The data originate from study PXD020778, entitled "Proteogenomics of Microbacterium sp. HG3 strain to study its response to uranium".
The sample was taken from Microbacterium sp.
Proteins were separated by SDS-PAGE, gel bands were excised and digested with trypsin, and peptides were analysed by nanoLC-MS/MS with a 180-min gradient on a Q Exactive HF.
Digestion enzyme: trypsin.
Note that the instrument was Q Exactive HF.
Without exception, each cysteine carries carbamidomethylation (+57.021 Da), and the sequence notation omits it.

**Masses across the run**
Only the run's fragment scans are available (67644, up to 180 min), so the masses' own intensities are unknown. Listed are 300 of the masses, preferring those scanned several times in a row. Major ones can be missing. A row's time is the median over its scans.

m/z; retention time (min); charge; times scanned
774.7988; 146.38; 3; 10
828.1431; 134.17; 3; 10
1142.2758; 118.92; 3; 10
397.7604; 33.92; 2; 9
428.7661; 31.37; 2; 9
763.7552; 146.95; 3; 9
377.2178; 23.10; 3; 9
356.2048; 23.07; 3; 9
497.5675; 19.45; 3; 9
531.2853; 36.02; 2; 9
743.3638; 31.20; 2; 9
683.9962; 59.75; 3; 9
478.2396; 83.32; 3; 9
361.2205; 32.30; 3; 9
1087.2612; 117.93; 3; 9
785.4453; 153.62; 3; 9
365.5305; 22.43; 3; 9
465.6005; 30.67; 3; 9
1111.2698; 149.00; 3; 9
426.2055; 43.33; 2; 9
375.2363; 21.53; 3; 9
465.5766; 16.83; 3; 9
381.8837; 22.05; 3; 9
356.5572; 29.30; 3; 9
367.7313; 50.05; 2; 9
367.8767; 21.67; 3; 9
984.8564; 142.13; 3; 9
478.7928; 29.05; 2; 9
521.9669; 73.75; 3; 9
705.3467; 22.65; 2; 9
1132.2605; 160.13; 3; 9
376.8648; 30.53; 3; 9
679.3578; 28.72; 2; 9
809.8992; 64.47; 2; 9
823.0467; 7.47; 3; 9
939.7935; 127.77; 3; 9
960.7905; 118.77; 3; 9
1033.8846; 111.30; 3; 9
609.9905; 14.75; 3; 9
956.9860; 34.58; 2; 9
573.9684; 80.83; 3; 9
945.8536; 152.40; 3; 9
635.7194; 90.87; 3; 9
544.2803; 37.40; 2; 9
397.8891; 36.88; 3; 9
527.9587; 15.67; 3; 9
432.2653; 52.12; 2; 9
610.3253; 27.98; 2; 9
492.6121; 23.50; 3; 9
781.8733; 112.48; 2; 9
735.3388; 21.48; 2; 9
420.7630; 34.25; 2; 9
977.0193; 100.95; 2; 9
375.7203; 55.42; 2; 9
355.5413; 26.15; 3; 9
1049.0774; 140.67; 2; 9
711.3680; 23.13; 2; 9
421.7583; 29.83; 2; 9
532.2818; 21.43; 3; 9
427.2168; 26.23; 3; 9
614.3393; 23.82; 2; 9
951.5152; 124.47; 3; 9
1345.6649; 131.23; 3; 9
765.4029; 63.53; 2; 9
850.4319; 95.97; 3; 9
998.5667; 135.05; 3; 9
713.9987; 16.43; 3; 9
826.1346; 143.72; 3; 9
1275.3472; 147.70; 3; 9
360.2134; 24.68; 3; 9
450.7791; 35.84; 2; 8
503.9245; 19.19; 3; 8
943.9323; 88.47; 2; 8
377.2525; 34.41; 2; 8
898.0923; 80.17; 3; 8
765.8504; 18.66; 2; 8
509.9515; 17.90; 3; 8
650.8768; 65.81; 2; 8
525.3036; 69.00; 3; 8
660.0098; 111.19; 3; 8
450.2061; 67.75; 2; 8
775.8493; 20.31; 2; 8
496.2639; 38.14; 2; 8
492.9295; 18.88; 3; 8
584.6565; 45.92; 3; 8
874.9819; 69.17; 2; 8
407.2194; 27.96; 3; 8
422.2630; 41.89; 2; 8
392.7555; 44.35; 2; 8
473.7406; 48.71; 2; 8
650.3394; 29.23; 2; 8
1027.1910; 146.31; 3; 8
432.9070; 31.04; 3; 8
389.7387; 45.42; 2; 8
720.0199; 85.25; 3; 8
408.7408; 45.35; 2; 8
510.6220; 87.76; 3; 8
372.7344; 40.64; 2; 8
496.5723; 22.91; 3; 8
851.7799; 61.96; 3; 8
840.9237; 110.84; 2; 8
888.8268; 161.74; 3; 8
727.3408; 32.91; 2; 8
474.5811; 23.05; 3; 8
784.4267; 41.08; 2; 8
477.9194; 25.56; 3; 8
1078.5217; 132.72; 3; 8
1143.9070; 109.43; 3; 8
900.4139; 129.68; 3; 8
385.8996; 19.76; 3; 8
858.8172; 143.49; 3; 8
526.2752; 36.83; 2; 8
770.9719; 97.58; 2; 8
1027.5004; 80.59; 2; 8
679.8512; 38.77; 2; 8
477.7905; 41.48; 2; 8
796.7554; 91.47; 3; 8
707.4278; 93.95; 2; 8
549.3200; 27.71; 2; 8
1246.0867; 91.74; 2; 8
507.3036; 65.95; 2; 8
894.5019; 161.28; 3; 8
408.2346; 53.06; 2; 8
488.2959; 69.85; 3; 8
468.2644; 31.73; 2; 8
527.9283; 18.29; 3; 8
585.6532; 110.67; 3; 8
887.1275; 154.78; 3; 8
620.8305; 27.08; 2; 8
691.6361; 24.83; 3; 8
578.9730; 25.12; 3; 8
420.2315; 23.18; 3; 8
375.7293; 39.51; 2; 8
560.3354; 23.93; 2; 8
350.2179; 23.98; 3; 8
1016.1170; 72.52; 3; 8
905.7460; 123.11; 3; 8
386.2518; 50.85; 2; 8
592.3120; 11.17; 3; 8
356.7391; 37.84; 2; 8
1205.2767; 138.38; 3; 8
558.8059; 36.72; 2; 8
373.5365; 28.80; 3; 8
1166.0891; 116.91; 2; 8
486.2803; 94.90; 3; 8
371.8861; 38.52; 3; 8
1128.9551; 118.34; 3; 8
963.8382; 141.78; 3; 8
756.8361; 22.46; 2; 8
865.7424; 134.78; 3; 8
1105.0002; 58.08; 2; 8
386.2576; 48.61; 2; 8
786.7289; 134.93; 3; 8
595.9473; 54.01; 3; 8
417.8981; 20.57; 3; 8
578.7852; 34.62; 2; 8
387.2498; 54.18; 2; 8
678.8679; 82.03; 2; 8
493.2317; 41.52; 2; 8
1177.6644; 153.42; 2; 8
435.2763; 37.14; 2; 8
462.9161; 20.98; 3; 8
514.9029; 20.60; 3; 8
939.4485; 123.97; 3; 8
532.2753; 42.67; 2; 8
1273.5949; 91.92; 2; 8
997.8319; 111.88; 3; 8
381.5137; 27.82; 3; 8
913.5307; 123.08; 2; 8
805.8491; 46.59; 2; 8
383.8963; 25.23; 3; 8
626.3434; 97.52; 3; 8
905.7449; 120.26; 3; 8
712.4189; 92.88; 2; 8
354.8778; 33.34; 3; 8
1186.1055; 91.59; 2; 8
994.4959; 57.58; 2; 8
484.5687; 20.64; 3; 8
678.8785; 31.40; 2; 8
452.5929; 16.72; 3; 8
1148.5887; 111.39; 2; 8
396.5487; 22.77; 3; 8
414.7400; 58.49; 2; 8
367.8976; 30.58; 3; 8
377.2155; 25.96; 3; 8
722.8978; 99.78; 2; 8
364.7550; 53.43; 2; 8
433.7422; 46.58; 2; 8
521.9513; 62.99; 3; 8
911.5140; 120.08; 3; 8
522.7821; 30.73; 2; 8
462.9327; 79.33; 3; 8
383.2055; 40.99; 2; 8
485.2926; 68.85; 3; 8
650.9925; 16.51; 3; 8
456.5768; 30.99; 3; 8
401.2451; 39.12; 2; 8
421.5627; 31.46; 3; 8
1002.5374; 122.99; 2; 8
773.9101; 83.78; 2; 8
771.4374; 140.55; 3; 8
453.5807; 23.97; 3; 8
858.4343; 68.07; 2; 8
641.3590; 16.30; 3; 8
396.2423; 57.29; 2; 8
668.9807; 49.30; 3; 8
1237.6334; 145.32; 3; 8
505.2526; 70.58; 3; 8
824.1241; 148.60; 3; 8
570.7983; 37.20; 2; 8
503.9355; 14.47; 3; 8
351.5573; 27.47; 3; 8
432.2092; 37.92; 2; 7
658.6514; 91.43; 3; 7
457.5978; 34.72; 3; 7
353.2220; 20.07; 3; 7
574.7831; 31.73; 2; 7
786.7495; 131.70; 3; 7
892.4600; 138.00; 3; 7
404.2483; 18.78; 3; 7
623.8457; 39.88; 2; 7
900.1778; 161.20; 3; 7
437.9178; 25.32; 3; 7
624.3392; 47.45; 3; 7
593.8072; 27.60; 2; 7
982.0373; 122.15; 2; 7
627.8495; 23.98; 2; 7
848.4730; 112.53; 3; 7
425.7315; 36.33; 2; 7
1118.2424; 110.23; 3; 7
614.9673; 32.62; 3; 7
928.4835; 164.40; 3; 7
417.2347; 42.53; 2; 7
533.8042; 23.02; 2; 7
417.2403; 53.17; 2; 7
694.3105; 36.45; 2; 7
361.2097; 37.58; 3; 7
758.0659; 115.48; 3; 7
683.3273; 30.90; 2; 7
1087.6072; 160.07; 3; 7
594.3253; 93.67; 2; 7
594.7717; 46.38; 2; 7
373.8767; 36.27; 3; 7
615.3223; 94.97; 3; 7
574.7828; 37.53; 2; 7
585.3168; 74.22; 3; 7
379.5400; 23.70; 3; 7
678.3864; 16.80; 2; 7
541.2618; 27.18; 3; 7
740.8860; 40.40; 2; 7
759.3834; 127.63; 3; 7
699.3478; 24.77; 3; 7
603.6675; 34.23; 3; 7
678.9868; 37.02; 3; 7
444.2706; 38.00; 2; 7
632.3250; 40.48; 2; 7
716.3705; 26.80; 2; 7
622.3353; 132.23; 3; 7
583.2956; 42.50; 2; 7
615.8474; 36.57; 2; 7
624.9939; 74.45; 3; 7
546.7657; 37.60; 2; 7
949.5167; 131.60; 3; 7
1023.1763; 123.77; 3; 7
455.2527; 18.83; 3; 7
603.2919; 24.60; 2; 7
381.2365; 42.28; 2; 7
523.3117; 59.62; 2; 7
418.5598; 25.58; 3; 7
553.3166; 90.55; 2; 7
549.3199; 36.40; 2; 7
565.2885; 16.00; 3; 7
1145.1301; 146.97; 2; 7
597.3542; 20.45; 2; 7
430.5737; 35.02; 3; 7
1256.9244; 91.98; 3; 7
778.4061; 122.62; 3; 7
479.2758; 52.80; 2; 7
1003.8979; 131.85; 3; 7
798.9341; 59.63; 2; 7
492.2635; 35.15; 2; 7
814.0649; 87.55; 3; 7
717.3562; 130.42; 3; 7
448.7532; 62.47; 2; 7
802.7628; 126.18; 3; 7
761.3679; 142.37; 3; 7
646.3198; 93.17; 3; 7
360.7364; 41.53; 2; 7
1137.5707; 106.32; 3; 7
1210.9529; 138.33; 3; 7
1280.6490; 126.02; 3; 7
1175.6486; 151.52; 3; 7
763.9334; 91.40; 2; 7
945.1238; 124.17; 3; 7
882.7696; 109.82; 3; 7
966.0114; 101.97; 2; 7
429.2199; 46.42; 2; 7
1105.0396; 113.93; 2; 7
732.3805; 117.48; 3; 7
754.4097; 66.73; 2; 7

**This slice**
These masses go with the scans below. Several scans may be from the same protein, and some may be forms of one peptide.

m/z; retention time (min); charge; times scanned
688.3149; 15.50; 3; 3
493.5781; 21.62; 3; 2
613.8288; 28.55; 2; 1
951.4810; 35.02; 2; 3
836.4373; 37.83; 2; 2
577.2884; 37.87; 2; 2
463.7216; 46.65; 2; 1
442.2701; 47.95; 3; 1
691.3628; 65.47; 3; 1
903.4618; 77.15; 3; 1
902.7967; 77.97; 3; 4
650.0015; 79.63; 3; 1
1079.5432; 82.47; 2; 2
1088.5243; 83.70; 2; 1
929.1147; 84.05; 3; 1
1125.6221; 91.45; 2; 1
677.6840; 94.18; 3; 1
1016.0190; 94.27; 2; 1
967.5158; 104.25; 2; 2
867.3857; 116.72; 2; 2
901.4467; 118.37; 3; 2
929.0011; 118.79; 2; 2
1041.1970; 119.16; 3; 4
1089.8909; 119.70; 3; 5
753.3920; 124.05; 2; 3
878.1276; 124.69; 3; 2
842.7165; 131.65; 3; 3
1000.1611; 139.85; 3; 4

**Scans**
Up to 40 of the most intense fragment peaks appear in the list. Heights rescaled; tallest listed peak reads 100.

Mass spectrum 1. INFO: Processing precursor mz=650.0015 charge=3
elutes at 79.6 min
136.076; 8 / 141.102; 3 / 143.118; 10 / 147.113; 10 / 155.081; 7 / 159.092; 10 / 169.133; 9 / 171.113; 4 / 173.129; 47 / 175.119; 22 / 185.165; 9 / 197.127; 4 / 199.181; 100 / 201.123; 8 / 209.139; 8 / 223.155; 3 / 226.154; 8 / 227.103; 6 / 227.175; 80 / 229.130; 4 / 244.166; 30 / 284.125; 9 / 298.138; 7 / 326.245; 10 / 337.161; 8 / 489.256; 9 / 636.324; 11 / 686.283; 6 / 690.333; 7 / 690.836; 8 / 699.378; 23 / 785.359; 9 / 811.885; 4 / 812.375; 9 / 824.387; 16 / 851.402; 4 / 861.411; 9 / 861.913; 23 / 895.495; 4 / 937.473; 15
Peak labels: 175.119 is y1 | 489.256 is y4 | 636.324 is y5 | 824.387 is y7 | 937.473 is y8 | 690.333 is y12 2+ | 811.885 is y15 2+ | 861.411 is y16 2+ | 227.175 is b2 | 326.245 is b3 | 229.130 is y2-NH3 | 199.181 is a2 | 143.118 is internal VA-CO | 171.113 is internal VA | 159.092 is imm. W | 690.836 is y12 2+ isotope
Matches:
- ILVAGDGRNDIGMFGWAR | 0.90
Source protein: Haloacid dehalogenase (MLI01_27070, A0A4Y4BAM7, Microbacterium maritypicum)

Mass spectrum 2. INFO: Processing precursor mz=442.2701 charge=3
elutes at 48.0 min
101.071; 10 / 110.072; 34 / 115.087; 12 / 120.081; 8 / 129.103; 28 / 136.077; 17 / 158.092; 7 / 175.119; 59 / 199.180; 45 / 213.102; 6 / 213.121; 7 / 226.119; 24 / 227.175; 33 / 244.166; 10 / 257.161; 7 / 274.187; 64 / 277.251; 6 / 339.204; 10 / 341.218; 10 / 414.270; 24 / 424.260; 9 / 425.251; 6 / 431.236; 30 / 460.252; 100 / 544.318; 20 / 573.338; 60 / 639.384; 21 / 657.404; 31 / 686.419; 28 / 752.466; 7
Peak labels: 175.119 is y1 | 274.187 is y2 | 460.252 is y4 | 573.338 is y5 | 686.419 is y6 | 414.270 is b4 | 639.384 is b6 | 752.466 is b7 | 158.092 is y1-NH3 | 257.161 is y2-NH3 | 213.121 is b2-NH3 | 199.180 is internal LL-CO | 226.119 is internal PQ | 227.175 is internal LL | 339.204 is internal LPQ | 101.071 is imm. Q
Matches:
- TKALPQLLGEVR | 0.98
Source protein: HIT domain-containing protein (F6W70_08670, A0AAD3X563, Microbacterium maritypicum)

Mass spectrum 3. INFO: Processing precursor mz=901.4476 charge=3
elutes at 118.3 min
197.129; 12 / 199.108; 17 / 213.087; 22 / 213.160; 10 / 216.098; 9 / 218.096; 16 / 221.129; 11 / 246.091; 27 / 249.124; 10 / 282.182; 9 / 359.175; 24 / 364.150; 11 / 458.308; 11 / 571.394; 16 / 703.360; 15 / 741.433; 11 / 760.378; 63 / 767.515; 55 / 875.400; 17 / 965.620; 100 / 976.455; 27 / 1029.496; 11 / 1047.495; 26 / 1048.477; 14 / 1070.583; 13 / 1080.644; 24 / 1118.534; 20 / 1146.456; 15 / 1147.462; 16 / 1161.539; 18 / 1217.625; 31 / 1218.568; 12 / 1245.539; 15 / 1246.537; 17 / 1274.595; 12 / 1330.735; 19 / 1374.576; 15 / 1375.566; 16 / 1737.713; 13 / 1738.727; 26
Peak labels: 458.308 is y4 | 571.394 is y5 | 767.515 is y7 | 965.620 is y9 | 1080.644 is y10 | 1146.456 is b9 | 1245.539 is b10 | 1374.576 is b11 | 1737.713 is b14 | 364.150 is internal TFD | 1147.462 is b9 isotope | 1246.537 is b10 isotope | 1738.727 is b14 isotope
Matches:
- SGDDWERWNVETFDPTPVLGLLR | 0.90
Source protein: Haloacid dehalogenase (MLI01_27070, A0A4Y4BAM7, Microbacterium maritypicum)
Probably co-isolated: NMITGAAQMDGAILVVAATDGPMAQTR, charge 3, m/z 901.78; its peaks: 246.091 is b2 | 359.175 is b3 | 703.360 is y6 | 760.378 is y7 | 875.400 is y8 | 976.455 is y9 | 1047.495 is y10 | 1118.534 is y11 | 1274.595 is b13

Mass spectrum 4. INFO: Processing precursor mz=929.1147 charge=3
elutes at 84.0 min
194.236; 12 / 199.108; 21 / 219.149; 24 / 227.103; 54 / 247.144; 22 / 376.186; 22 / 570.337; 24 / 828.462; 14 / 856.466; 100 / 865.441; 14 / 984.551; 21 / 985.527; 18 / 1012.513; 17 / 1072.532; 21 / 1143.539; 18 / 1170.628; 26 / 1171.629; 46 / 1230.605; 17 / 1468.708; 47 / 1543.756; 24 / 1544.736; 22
Peak labels: 856.466 is y7 | 985.527 is y8 | 1072.532 is y9 | 1230.605 is y11 | 1543.756 is y14
Matches:
- LVDPESGEDVTVPESGTSEPGELWVR isolated at M+1 | 0.60

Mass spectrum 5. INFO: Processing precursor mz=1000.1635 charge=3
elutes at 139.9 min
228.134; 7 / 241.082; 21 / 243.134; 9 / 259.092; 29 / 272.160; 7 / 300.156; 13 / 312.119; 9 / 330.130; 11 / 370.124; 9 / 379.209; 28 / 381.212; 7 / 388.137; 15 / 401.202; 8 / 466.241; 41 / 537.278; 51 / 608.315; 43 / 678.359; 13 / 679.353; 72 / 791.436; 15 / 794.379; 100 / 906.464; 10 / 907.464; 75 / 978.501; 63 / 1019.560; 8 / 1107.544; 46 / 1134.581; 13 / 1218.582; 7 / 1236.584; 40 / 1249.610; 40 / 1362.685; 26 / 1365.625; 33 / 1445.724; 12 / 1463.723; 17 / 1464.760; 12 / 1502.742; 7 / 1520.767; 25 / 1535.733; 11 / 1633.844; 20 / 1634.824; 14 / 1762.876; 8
Peak labels: 379.209 is y3 | 466.241 is y4 | 537.278 is y5 | 608.315 is y6 | 679.353 is y7 | 794.379 is y8 | 907.464 is y9 | 978.501 is y10 | 1107.544 is y11 | 1236.584 is y12 | 1365.625 is y13 | 1535.733 is y15 | 678.359 is b7 | 791.436 is b8 | 906.464 is b9 | 1019.560 is b10 | 1134.581 is b11 | 1249.610 is b12 | 1362.685 is b13 | 1520.767 is b15 | 1633.844 is b16 | 1762.876 is b17 | 1218.582 is y12-H2O | 1445.724 is b14-H2O | 1502.742 is b15-H2O | 241.082 is internal EE-H2O | 243.134 is internal LE | 259.092 is internal EE | 272.160 is internal LTG | 300.156 is internal AID | 312.119 is internal EEA-H2O | 330.130 is internal EEA | 370.124 is internal EEE-H2O | 388.137 is internal EEE | 401.202 is internal TGLE
Matches:
- AAIDAVHIDLDDLTGLEEEAIDAAASGFR | 0.99

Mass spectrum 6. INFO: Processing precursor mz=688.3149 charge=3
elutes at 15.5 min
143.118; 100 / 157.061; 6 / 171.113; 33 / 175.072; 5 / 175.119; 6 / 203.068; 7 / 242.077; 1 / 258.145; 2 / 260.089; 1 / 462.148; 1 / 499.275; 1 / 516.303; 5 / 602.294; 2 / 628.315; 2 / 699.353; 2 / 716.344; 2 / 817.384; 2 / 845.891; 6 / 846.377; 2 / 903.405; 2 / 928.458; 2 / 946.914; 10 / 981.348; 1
Peak labels: 175.119 is y1 | 516.303 is y4 | 602.294 is y10 2+ | 716.344 is y12 2+ | 817.384 is y14 2+ | 845.891 is y15 2+ | 903.405 is y16 2+ | 946.914 is y17 2+ | 171.113 is b2 | 258.145 is b3 | 499.275 is y4-NH3 | 628.315 is y5-NH3 | 699.353 is y6-NH3 | 928.458 is y8-NH3 | 143.118 is a2 | 175.072 is internal SD-CO | 203.068 is internal SD | 242.077 is internal SDG-H2O | 260.089 is internal SDG
Matches:
- AVSDGSDLDEEQTAEANRR | 0.90

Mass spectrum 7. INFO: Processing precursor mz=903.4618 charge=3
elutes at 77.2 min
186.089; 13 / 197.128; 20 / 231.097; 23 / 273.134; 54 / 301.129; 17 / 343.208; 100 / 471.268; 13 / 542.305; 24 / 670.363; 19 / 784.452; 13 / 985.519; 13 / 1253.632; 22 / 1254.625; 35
Peak labels: 343.208 is y3 | 471.268 is y4 | 542.305 is y5 | 670.363 is y6 | 1253.632 is y12 | 301.129 is b2 | 273.134 is a2 | 186.089 is internal GQ | 197.128 is internal PV | 1254.625 is y12 isotope
Matches:
- NWPVLATVGASGQTAGPDNSLQAQPAR isolated at M+2 | 0.55
- NWPVLATVGASGQTAGPDN(deam)SLQAQPAR isolated at M+1 | 0.05

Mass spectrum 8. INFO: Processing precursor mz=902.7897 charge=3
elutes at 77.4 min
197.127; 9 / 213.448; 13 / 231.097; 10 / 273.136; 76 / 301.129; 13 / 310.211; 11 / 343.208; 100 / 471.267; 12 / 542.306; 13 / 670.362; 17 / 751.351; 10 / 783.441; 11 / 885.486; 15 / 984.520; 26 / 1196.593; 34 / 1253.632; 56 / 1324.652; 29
Peak labels: 343.208 is y3 | 471.267 is y4 | 542.306 is y5 | 670.362 is y6 | 783.441 is y7 | 984.520 is y9 | 1196.593 is y11 | 1253.632 is y12 | 1324.652 is y13 | 301.129 is b2 | 273.136 is a2 | 197.127 is internal PV | 310.211 is internal PVL
Matches:
- NWPVLATVGASGQTAGPDNSLQAQPAR | 0.90

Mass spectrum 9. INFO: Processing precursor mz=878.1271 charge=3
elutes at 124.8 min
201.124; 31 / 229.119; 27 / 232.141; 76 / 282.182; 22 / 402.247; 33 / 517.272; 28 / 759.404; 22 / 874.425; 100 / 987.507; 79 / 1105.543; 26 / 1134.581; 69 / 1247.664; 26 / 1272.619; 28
Peak labels: 232.141 is y2 | 402.247 is y4 | 517.272 is y5 | 759.404 is y7 | 874.425 is y8 | 987.507 is y9 | 1134.581 is y10 | 1247.664 is y11 | 229.119 is b2 | 1272.619 is b12 | 201.124 is a2 | 282.182 is internal PAI
Matches:
- DLFSQAKENAPAIIFIDEIDAVGR | 0.90

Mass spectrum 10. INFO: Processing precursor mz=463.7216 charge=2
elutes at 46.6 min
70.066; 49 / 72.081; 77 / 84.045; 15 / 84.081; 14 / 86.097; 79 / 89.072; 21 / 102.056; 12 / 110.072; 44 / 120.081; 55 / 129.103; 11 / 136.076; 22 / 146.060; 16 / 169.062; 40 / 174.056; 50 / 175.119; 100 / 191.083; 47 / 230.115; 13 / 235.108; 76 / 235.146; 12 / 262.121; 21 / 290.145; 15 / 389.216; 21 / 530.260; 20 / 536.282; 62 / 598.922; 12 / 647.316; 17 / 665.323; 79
Peak labels: no ion series assigned
Matches: none found

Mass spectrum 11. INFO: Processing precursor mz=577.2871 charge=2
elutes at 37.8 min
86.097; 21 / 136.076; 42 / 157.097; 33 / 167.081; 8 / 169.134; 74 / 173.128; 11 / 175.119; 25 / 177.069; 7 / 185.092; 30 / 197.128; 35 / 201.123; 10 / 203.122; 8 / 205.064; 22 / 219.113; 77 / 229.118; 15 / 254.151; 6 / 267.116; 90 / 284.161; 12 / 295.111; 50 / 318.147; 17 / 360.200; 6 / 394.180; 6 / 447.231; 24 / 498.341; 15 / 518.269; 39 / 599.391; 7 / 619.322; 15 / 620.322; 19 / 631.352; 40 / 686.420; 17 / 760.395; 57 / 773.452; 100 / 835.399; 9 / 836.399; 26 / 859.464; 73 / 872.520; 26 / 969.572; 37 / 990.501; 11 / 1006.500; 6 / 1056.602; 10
Peak labels: 175.119 is y1 | 360.200 is y3 | 447.231 is y4 | 518.269 is y5 | 631.352 is y6 | 760.395 is y7 | 859.464 is y8 | 990.501 is y9 | 295.111 is b2 | 394.180 is b3 | 267.116 is a2 | 201.123 is internal VE-CO | 229.118 is internal VE | 86.097 is imm. L/I | 136.076 is imm. Y
Matches:
- YMVELASGQR | 0.99
Source protein: Haloacid dehalogenase (MLI01_27070, A0A4Y4BAM7, Microbacterium maritypicum)

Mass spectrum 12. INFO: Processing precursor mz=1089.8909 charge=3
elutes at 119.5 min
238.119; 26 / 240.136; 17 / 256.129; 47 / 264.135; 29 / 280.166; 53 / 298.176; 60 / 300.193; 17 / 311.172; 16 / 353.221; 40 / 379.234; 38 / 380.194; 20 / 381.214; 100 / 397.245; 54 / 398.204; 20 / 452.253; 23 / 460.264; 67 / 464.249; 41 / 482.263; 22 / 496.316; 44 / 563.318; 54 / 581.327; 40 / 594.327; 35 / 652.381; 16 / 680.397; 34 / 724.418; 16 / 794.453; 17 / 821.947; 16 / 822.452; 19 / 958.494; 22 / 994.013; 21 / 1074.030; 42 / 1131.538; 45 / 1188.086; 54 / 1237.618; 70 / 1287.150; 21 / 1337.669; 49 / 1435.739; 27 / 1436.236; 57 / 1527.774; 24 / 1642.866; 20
Peak labels: 460.264 is y3 | 1642.866 is y15 | 821.947 is y15 2+ | 958.494 is y18 2+ | 994.013 is y19 2+ | 1074.030 is y20 2+ | 1131.538 is y21 2+ | 1188.086 is y22 2+ | 1237.618 is y23 2+ | 1287.150 is y24 2+ | 1337.669 is y25 2+ | 1435.739 is y27 2+ | 1527.774 is y29 2+ | 311.172 is b4 | 398.204 is b5 | 594.327 is b7 | 794.453 is b9 | 380.194 is b5-H2O | 238.119 is internal APS-H2O | 240.136 is internal AAP | 256.129 is internal APS | 280.166 is internal PVT-H2O | 298.176 is internal PVT | 300.193 is internal VTV | 381.214 is internal PSPV | 397.245 is internal PVTV | 482.263 is internal PSPVT | 496.316 is internal PVTVV | 822.452 is y15 2+ isotope | 1436.236 is y27 2+ isotope
Matches:
- AAAPSPVTVVLDCAGTDEAIEASLALVADRER | 0.90

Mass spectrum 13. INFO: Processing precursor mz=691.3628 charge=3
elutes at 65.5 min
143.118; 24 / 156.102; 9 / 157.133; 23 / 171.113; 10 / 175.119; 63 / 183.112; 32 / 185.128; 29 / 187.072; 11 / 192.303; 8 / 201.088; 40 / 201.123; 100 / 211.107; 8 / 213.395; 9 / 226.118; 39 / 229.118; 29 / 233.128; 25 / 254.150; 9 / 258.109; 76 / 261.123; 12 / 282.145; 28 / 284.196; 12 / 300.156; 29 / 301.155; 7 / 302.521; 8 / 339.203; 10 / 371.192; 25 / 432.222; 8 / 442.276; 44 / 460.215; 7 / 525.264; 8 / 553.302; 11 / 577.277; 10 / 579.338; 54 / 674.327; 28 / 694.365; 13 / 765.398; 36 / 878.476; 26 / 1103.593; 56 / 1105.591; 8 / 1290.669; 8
Peak labels: 175.119 is y1 | 442.276 is y4 | 579.338 is y5 | 694.365 is y6 | 765.398 is y7 | 878.476 is y8 | 1103.593 is y10 | 229.118 is b2 | 300.156 is b3 | 211.107 is b2-H2O | 282.145 is b3-H2O | 1290.669 is b13-NH3 | 201.123 is a2 | 143.118 is internal VA-CO | 157.133 is internal LA-CO | 171.113 is internal VA | 185.128 is internal LA | 187.072 is internal EG | 201.088 is internal AE | 226.118 is internal PQ | 258.109 is internal AEG | 284.196 is internal GIL | 339.203 is internal PQL | 371.192 is internal AEGI | 525.264 is internal PQLAD
Matches:
- EVAEGILAADPQLADHPGLR | 0.90

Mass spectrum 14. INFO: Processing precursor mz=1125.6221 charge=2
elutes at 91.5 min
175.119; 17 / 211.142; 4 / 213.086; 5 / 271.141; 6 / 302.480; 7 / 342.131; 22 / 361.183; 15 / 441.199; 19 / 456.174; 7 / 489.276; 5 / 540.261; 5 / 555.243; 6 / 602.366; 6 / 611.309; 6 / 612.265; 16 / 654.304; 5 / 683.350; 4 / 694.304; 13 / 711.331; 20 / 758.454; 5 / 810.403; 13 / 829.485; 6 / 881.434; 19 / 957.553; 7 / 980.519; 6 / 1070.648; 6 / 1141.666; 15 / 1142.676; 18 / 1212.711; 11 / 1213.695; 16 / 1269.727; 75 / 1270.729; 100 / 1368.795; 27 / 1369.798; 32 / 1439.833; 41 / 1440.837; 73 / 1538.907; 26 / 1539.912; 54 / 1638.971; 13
Peak labels: no ion series assigned
Matches: no peptide assigned

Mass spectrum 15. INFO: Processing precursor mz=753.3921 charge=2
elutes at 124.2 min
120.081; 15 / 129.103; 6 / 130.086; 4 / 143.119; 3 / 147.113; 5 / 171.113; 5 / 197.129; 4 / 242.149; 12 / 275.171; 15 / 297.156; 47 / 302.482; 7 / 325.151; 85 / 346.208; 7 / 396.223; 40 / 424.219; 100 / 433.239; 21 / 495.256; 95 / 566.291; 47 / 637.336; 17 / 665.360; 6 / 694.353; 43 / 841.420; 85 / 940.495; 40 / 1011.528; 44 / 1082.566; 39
Peak labels: 147.113 is y1 | 275.171 is y3 | 346.208 is y4 | 433.239 is y5 | 637.336 is y7 | 694.353 is y8 | 841.420 is y9 | 940.495 is y10 | 1011.528 is y11 | 1082.566 is y12 | 325.151 is b3 | 424.219 is b4 | 495.256 is b5 | 566.291 is b6 | 665.360 is b7 | 129.103 is y1-H2O | 130.086 is y1-NH3 | 297.156 is a3 | 396.223 is a4 | 143.119 is internal VA-CO | 171.113 is internal VA | 242.149 is internal VAA | 120.081 is imm. F
Matches:
- (pyro)-QNVVAAVFGGFSAGAK | 0.99

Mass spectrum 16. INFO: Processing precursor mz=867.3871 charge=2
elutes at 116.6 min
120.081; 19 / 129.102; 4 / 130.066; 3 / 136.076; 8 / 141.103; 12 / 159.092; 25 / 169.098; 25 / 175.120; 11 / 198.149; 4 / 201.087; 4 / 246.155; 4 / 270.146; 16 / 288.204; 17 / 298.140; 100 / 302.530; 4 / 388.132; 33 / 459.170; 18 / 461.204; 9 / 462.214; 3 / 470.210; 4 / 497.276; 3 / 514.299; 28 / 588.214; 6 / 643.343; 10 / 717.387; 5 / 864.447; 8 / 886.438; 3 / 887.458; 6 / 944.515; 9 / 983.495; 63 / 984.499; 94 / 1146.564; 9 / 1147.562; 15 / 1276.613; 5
Peak labels: no ion series assigned
Matches: none found

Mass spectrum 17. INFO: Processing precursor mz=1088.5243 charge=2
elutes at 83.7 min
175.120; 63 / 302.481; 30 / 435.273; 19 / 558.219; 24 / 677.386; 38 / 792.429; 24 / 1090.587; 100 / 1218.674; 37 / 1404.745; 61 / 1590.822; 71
Peak labels: 175.120 is y1 | 435.273 is y3 | 677.386 is y5 | 792.429 is y6 | 1090.587 is y9 | 1218.674 is y10 | 1404.745 is y12 | 1590.822 is y13
Matches:
- SYDGYWGEKGQIDEIIFR | 0.90

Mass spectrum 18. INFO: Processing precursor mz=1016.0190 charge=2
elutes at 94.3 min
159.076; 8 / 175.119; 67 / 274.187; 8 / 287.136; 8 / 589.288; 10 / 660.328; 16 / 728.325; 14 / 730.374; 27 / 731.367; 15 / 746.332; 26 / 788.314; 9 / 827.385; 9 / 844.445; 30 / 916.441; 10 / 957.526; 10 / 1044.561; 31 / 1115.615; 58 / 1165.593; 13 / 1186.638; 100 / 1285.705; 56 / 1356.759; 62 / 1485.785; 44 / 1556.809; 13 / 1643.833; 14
Peak labels: 175.119 is y1 | 589.288 is y5 | 660.328 is y6 | 844.445 is y8 | 957.526 is y9 | 1044.561 is y10 | 1115.615 is y11 | 1186.638 is y12 | 1285.705 is y13 | 1356.759 is y14 | 1485.785 is y15 | 1556.809 is y16 | 1643.833 is y17 | 159.076 is b2 | 287.136 is b3 | 746.332 is b8 | 916.441 is b10 | 728.325 is b8-H2O | 827.385 is b9-H2O
Matches:
- TGQTSAEAVAASLALAEVADR | 0.98

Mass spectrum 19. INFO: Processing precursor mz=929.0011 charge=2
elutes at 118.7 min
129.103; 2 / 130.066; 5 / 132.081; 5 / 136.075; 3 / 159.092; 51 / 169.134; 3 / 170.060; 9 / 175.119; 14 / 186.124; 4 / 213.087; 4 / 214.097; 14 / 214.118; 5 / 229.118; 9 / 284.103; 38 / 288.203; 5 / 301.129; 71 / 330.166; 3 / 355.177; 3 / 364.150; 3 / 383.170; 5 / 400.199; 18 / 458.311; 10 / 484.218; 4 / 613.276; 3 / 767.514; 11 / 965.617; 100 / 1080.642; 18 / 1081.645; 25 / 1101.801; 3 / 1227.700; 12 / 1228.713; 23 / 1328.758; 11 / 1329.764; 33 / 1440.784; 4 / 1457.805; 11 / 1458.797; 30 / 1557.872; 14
Compared with scan 3, the neutral mass is about 845.33 Da lighter. Shared peaks include scan 3's y4, y7, y9 and y10. Shifted by that mass: that scan's b9 to 301.129 (b2 here), b10 to 400.199 (b3 here).
Peak labels: 175.119 is y1 | 288.203 is y2 | 458.311 is y4 | 767.514 is y7 | 965.617 is y9 | 1080.642 is y10 | 1227.700 is y11 | 1328.758 is y12 | 1457.805 is y13 | 301.129 is b2 | 400.199 is b3 | 1440.784 is y13-NH3 | 284.103 is b2-NH3 | 383.170 is b3-NH3 | 186.124 is internal NV-CO | 213.087 is internal DP | 214.118 is internal NV | 229.118 is internal VE | 330.166 is internal VET | 364.150 is internal TFD | 159.092 is imm. W
Matches:
- WNVETFDPTPVLGLLR | 0.99
Source protein: Haloacid dehalogenase (MLI01_27070, A0A4Y4BAM7, Microbacterium maritypicum)

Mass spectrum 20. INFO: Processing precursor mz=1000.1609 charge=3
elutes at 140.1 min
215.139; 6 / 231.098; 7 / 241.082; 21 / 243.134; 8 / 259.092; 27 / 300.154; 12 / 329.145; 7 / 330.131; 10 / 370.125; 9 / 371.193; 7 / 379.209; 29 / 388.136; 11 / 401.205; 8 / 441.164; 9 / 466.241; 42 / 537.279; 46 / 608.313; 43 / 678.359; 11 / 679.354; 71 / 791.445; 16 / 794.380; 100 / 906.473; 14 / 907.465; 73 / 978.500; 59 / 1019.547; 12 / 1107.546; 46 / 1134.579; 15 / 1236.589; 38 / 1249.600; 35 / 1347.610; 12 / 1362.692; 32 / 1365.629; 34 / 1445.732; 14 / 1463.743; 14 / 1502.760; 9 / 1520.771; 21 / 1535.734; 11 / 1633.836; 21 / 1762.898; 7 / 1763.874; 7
The same precursor as scan 5 and at about the same time. The peaks in common include that scan's y7, y8, y9, y10, y11, y12, y13 and y15.
Peak labels: 379.209 is y3 | 466.241 is y4 | 537.279 is y5 | 608.313 is y6 | 679.354 is y7 | 794.380 is y8 | 907.465 is y9 | 978.500 is y10 | 1107.546 is y11 | 1236.589 is y12 | 1365.629 is y13 | 1535.734 is y15 | 371.193 is b4 | 678.359 is b7 | 791.445 is b8 | 906.473 is b9 | 1019.547 is b10 | 1134.579 is b11 | 1249.600 is b12 | 1362.692 is b13 | 1463.743 is b14 | 1520.771 is b15 | 1633.836 is b16 | 1762.898 is b17 | 1347.610 is y13-H2O | 1445.732 is b14-H2O | 1502.760 is b15-H2O | 215.139 is internal LT | 231.098 is internal EE-CO | 241.082 is internal EE-H2O | 243.134 is internal LE | 259.092 is internal EE | 300.154 is internal AID | 329.145 is internal DAAA | 330.131 is internal EEA | 370.125 is internal EEE-H2O | 388.136 is internal EEE | 401.205 is internal TGLE
Matches:
- AAIDAVHIDLDDLTGLEEEAIDAAASGFR | 0.99

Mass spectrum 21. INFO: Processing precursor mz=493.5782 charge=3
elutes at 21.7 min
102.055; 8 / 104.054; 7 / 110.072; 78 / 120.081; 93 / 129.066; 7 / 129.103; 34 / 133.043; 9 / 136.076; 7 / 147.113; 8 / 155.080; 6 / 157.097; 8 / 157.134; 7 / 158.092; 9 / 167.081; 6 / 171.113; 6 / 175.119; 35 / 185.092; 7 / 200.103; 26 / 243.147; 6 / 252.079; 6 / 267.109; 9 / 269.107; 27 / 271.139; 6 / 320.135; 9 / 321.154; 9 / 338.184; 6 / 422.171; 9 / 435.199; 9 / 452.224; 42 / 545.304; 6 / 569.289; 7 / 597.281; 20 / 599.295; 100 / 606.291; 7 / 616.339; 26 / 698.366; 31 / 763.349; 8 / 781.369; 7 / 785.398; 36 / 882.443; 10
Peak labels: 175.119 is y1 | 338.184 is y2 | 452.224 is y3 | 599.295 is y4 | 698.366 is y5 | 785.398 is y6 | 882.443 is y7 | 597.281 is b5 | 781.369 is b7 | 158.092 is y1-NH3 | 321.154 is y2-NH3 | 435.199 is y3-NH3 | 763.349 is b7-H2O | 569.289 is a5 | 157.097 is internal PS-CO | 167.081 is internal PS-H2O | 185.092 is internal PS | 267.109 is internal HE | 269.107 is internal MH | 102.055 is imm. E | 104.054 is imm. M | 110.072 is imm. H | 120.081 is imm. F | 136.076 is imm. Y
Matches:
- KMHEAPSVFNYR | 0.99
Source protein: Type I methionyl aminopeptidase (map, A0ACD4B3R9, Microbacterium maritypicum)

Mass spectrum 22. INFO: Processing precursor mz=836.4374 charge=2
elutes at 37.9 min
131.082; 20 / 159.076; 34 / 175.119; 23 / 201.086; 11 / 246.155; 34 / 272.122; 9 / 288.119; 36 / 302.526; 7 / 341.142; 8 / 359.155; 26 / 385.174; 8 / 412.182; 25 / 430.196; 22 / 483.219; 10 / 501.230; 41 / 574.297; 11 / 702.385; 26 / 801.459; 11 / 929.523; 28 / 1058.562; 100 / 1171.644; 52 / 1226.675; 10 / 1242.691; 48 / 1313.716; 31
Peak labels: 175.119 is y1 | 246.155 is y2 | 574.297 is y5 | 702.385 is y6 | 801.459 is y7 | 929.523 is y8 | 1058.562 is y9 | 1171.644 is y10 | 1242.691 is y11 | 1313.716 is y12 | 159.076 is b2 | 288.119 is b3 | 359.155 is b4 | 430.196 is b5 | 501.230 is b6 | 341.142 is b4-H2O | 412.182 is b5-H2O | 483.219 is b6-H2O | 131.082 is a2 | 201.086 is internal AE | 272.122 is internal AEA
Matches:
- SAEAAAIEQVKQAEAR | 0.99

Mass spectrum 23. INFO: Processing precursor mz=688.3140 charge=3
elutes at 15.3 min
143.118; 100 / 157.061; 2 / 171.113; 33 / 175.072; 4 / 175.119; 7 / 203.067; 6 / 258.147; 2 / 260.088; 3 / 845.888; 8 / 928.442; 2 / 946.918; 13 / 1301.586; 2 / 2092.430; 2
The same precursor as scan 6 and at about the same time. Recurring here: that scan's b2, b3, y1, y15 2+ and y17 2+.
Peak labels: 175.119 is y1 | 845.888 is y15 2+ | 946.918 is y17 2+ | 171.113 is b2 | 258.147 is b3 | 1301.586 is y11-NH3 | 143.118 is a2 | 175.072 is internal SD-CO | 203.067 is internal SD | 260.088 is internal SDG
Matches:
- AVSDGSDLDEEQTAEANRR | 0.60

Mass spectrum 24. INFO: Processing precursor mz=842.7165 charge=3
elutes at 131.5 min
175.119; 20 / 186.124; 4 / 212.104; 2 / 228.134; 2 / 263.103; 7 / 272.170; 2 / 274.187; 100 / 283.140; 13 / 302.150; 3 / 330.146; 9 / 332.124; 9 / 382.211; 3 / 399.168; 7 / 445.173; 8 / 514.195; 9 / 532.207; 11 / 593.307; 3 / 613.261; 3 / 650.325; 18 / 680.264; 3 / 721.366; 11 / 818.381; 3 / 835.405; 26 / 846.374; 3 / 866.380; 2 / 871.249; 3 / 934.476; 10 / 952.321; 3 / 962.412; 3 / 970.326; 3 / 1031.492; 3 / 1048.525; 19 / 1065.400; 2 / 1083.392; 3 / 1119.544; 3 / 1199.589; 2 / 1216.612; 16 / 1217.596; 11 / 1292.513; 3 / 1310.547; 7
Peak labels: no ion series assigned
Matches: unknown

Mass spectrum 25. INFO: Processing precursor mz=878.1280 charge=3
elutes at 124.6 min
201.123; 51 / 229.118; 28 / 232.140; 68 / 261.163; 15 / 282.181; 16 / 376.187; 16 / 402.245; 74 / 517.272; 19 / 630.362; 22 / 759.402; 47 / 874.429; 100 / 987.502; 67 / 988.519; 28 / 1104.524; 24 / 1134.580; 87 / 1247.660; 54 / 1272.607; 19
The same precursor as scan 9 and at about the same time. Shared peaks include that scan's y2, y4, y5, y7, y8, y9, y10 and y11.
Peak labels: 232.140 is y2 | 402.245 is y4 | 517.272 is y5 | 630.362 is y6 | 759.402 is y7 | 874.429 is y8 | 987.502 is y9 | 1134.580 is y10 | 1247.660 is y11 | 229.118 is b2 | 376.187 is b3 | 1104.524 is b10 | 1272.607 is b12 | 201.123 is a2 | 282.181 is internal PAI
Matches:
- DLFSQAKENAPAIIFIDEIDAVGR | 0.99

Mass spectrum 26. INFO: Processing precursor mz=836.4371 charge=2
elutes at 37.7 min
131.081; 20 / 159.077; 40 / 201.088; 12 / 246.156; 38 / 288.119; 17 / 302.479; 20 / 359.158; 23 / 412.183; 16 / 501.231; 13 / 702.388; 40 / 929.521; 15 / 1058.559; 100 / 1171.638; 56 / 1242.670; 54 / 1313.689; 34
Same precursor as scan 22 and at about the same time. Shared peaks include scan 22's b4, b6, y2, y6, y8, y9, y10 and y11.
Peak labels: 246.156 is y2 | 702.388 is y6 | 929.521 is y8 | 1058.559 is y9 | 1171.638 is y10 | 1242.670 is y11 | 159.077 is b2 | 288.119 is b3 | 359.158 is b4 | 501.231 is b6 | 412.183 is b5-H2O | 131.081 is a2 | 201.088 is internal AE
Matches:
- SAEAAAIEQVKQAEAR | 0.99

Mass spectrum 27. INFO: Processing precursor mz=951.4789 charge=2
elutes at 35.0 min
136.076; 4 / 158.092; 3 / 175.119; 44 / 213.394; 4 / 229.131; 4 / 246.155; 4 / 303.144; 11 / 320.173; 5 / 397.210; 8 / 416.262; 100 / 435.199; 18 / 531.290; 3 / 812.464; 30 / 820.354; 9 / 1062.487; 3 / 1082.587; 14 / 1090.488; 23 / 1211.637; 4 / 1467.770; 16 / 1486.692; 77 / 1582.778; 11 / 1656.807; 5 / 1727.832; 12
Peak labels: 175.119 is y1 | 246.155 is y2 | 416.262 is y4 | 531.290 is y5 | 812.464 is y8 | 1082.587 is y11 | 1211.637 is y12 | 1467.770 is y15 | 1582.778 is y16 | 320.173 is b2 | 435.199 is b3 | 820.354 is b7 | 1090.488 is b10 | 1486.692 is b14 | 1656.807 is b16 | 1727.832 is b17 | 158.092 is y1-NH3 | 229.131 is y2-NH3 | 303.144 is b2-NH3 | 397.210 is internal PIAD | 136.076 is imm. Y
Matches:
- YRDGAQENGVPIADAVAR | 0.99

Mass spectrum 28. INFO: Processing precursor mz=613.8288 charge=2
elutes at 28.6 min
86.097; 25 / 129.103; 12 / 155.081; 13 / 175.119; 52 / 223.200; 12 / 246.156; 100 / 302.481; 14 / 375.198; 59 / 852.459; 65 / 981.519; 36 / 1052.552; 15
Peak labels: 175.119 is y1 | 246.156 is y2 | 375.198 is y3 | 155.081 is b2 | 852.459 is b8 | 1052.552 is b10 | 86.097 is imm. L/I
Matches:
- GPLREIADEAR | 0.90
Source protein: AAA family ATPase (NMQ05_01060, A0ACD4B6N2, Microbacterium maritypicum)

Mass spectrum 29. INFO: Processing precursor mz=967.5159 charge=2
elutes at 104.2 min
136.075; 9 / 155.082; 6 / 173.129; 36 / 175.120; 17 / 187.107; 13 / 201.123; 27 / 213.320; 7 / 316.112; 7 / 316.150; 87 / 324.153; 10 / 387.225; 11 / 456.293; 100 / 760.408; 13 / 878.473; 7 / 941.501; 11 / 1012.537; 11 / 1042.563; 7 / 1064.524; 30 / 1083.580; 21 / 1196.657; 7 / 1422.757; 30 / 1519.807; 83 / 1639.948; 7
Peak labels: 175.120 is y1 | 456.293 is y4 | 941.501 is y9 | 1012.537 is y10 | 1083.580 is y11 | 1196.657 is y12 | 1422.757 is y14 | 1519.807 is y15 | 760.408 is y15 2+ | 201.123 is b2 | 316.150 is b3 | 173.129 is a2 | 324.153 is internal PPE
Matches:
- TVDVPPELAAALDADPALR | 0.99

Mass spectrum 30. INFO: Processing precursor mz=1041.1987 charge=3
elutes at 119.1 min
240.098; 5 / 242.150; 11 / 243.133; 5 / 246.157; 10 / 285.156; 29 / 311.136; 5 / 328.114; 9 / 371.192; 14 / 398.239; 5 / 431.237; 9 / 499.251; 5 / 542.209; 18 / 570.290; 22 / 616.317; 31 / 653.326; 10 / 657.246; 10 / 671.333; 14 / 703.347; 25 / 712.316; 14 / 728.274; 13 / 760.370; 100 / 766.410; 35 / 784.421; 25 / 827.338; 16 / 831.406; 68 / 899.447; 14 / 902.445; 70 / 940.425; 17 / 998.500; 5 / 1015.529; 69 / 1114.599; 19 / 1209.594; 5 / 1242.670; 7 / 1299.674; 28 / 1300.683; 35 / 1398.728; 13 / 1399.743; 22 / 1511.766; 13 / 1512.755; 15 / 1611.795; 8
Peak labels: 246.157 is y2 | 431.237 is y4 | 616.317 is y6 | 703.347 is y7 | 760.370 is y8 | 831.406 is y9 | 902.445 is y10 | 1015.529 is y11 | 1114.599 is y12 | 1299.674 is y14 | 242.150 is b3 | 371.192 is b4 | 499.251 is b5 | 570.290 is b6 | 671.333 is b7 | 784.421 is b8 | 899.447 is b9 | 998.500 is y11-NH3 | 653.326 is b7-H2O | 766.410 is b8-H2O | 243.133 is internal LE | 285.156 is internal VGQ | 328.114 is internal DPD | 398.239 is internal IVGQ | 542.209 is internal PDDVD | 1300.683 is y14 isotope
Matches:
- GALEQATIDPDDVDAVIVGQVLAAGSGQNAAR | 0.99

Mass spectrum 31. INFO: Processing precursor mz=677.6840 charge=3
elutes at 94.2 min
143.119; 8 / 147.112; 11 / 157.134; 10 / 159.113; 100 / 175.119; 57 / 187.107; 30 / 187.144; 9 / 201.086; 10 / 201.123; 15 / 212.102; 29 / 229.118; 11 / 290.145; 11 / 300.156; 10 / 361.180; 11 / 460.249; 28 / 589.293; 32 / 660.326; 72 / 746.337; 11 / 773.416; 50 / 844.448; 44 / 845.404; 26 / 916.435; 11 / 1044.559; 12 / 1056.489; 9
The same neutral mass as scan 18, at another charge and at about the same time. Recurring here: scan 18's b8, b10, y1, y5, y6, y8 and y10.
Peak labels: 175.119 is y1 | 290.145 is y2 | 361.180 is y3 | 460.249 is y4 | 589.293 is y5 | 660.326 is y6 | 773.416 is y7 | 844.448 is y8 | 1044.559 is y10 | 746.337 is b8 | 845.404 is b9 | 916.435 is b10 | 1056.489 is b12-H2O | 201.086 is internal AE | 201.123 is internal SL | 229.118 is internal EV | 300.156 is internal EAV
Matches:
- TGQTSAEAVAASLALAEVADR | 0.99

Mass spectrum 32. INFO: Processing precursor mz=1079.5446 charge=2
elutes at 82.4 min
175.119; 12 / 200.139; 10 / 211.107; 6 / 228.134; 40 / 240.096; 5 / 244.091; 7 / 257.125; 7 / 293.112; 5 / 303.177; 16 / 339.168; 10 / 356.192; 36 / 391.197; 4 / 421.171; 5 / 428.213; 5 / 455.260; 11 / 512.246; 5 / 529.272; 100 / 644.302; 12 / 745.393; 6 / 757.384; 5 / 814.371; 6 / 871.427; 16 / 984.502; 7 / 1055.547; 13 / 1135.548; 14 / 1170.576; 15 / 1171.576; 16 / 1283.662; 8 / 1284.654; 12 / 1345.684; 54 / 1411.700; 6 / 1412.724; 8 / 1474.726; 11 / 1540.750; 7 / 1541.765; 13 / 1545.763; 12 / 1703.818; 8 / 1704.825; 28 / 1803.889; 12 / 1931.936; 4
Peak labels: 175.119 is y1 | 303.177 is y2 | 529.272 is y4 | 644.302 is y5 | 757.384 is y6 | 871.427 is y7 | 984.502 is y8 | 1055.547 is y9 | 1170.576 is y10 | 1283.662 is y11 | 1540.750 is y13 | 1703.818 is y14 | 228.134 is b2 | 356.192 is b3 | 455.260 is b4 | 512.246 is y4-NH3 | 211.107 is b2-NH3 | 339.168 is b3-NH3 | 200.139 is a2 | 257.125 is internal QQ | 293.112 is internal YE | 391.197 is internal QVY | 421.171 is internal YEQ | 428.213 is internal QLDA | 1171.576 is y10 isotope | 1541.765 is y13 isotope
Matches:
- VQQVYEQLDALNLDPEQR | 0.99

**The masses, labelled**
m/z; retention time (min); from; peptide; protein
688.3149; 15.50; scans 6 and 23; AVSDGSDLDEEQTAEANRR; -
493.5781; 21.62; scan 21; KMHEAPSVFNYR; map
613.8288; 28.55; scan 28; GPLREIADEAR; AAA family ATPase (A0ACD4B6N2)
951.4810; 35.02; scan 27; YRDGAQENGVPIADAVAR; -
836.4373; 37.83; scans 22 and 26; SAEAAAIEQVKQAEAR; -
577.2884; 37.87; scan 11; YMVELASGQR; Haloacid dehalogenase (A0A4Y4BAM7)
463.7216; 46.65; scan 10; no label; -
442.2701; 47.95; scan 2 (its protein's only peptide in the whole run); TKALPQLLGEVR; HIT domain-containing protein (A0AAD3X563) (rests on one peptide)
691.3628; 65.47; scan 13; EVAEGILAADPQLADHPGLR; -
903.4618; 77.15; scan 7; NWPVLATVGASGQTAGPDNSLQAQPAR isolated at M+2 (uncertain); -
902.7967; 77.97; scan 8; NWPVLATVGASGQTAGPDNSLQAQPAR; -
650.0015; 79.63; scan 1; ILVAGDGRNDIGMFGWAR; Haloacid dehalogenase (A0A4Y4BAM7)
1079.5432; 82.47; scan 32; VQQVYEQLDALNLDPEQR; -
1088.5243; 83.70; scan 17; SYDGYWGEKGQIDEIIFR; -
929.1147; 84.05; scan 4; LVDPESGEDVTVPESGTSEPGELWVR isolated at M+1 (uncertain); -
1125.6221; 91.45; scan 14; no label; -
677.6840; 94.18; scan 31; TGQTSAEAVAASLALAEVADR; -
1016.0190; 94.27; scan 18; TGQTSAEAVAASLALAEVADR; -
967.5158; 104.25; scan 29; TVDVPPELAAALDADPALR; -
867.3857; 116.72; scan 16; no label; -
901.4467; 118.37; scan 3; SGDDWERWNVETFDPTPVLGLLR; Haloacid dehalogenase (A0A4Y4BAM7)
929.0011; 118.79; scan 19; WNVETFDPTPVLGLLR; Haloacid dehalogenase (A0A4Y4BAM7)
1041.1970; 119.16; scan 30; GALEQATIDPDDVDAVIVGQVLAAGSGQNAAR; -
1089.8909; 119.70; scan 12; AAAPSPVTVVLDCAGTDEAIEASLALVADRER; -
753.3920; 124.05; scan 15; (pyro)-QNVVAAVFGGFSAGAK; -
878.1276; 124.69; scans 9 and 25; DLFSQAKENAPAIIFIDEIDAVGR; -
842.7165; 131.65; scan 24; no label; -
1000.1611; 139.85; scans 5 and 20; AAIDAVHIDLDDLTGLEEEAIDAAASGFR; -

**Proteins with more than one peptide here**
- Scans 1, 3, 11 and 19: 4 peptides of Haloacid dehalogenase (MLI01_27070, A0A4Y4BAM7, Microbacterium maritypicum). These scans cover residues 77-99, 107-116 and 207-224 of its 273 residues.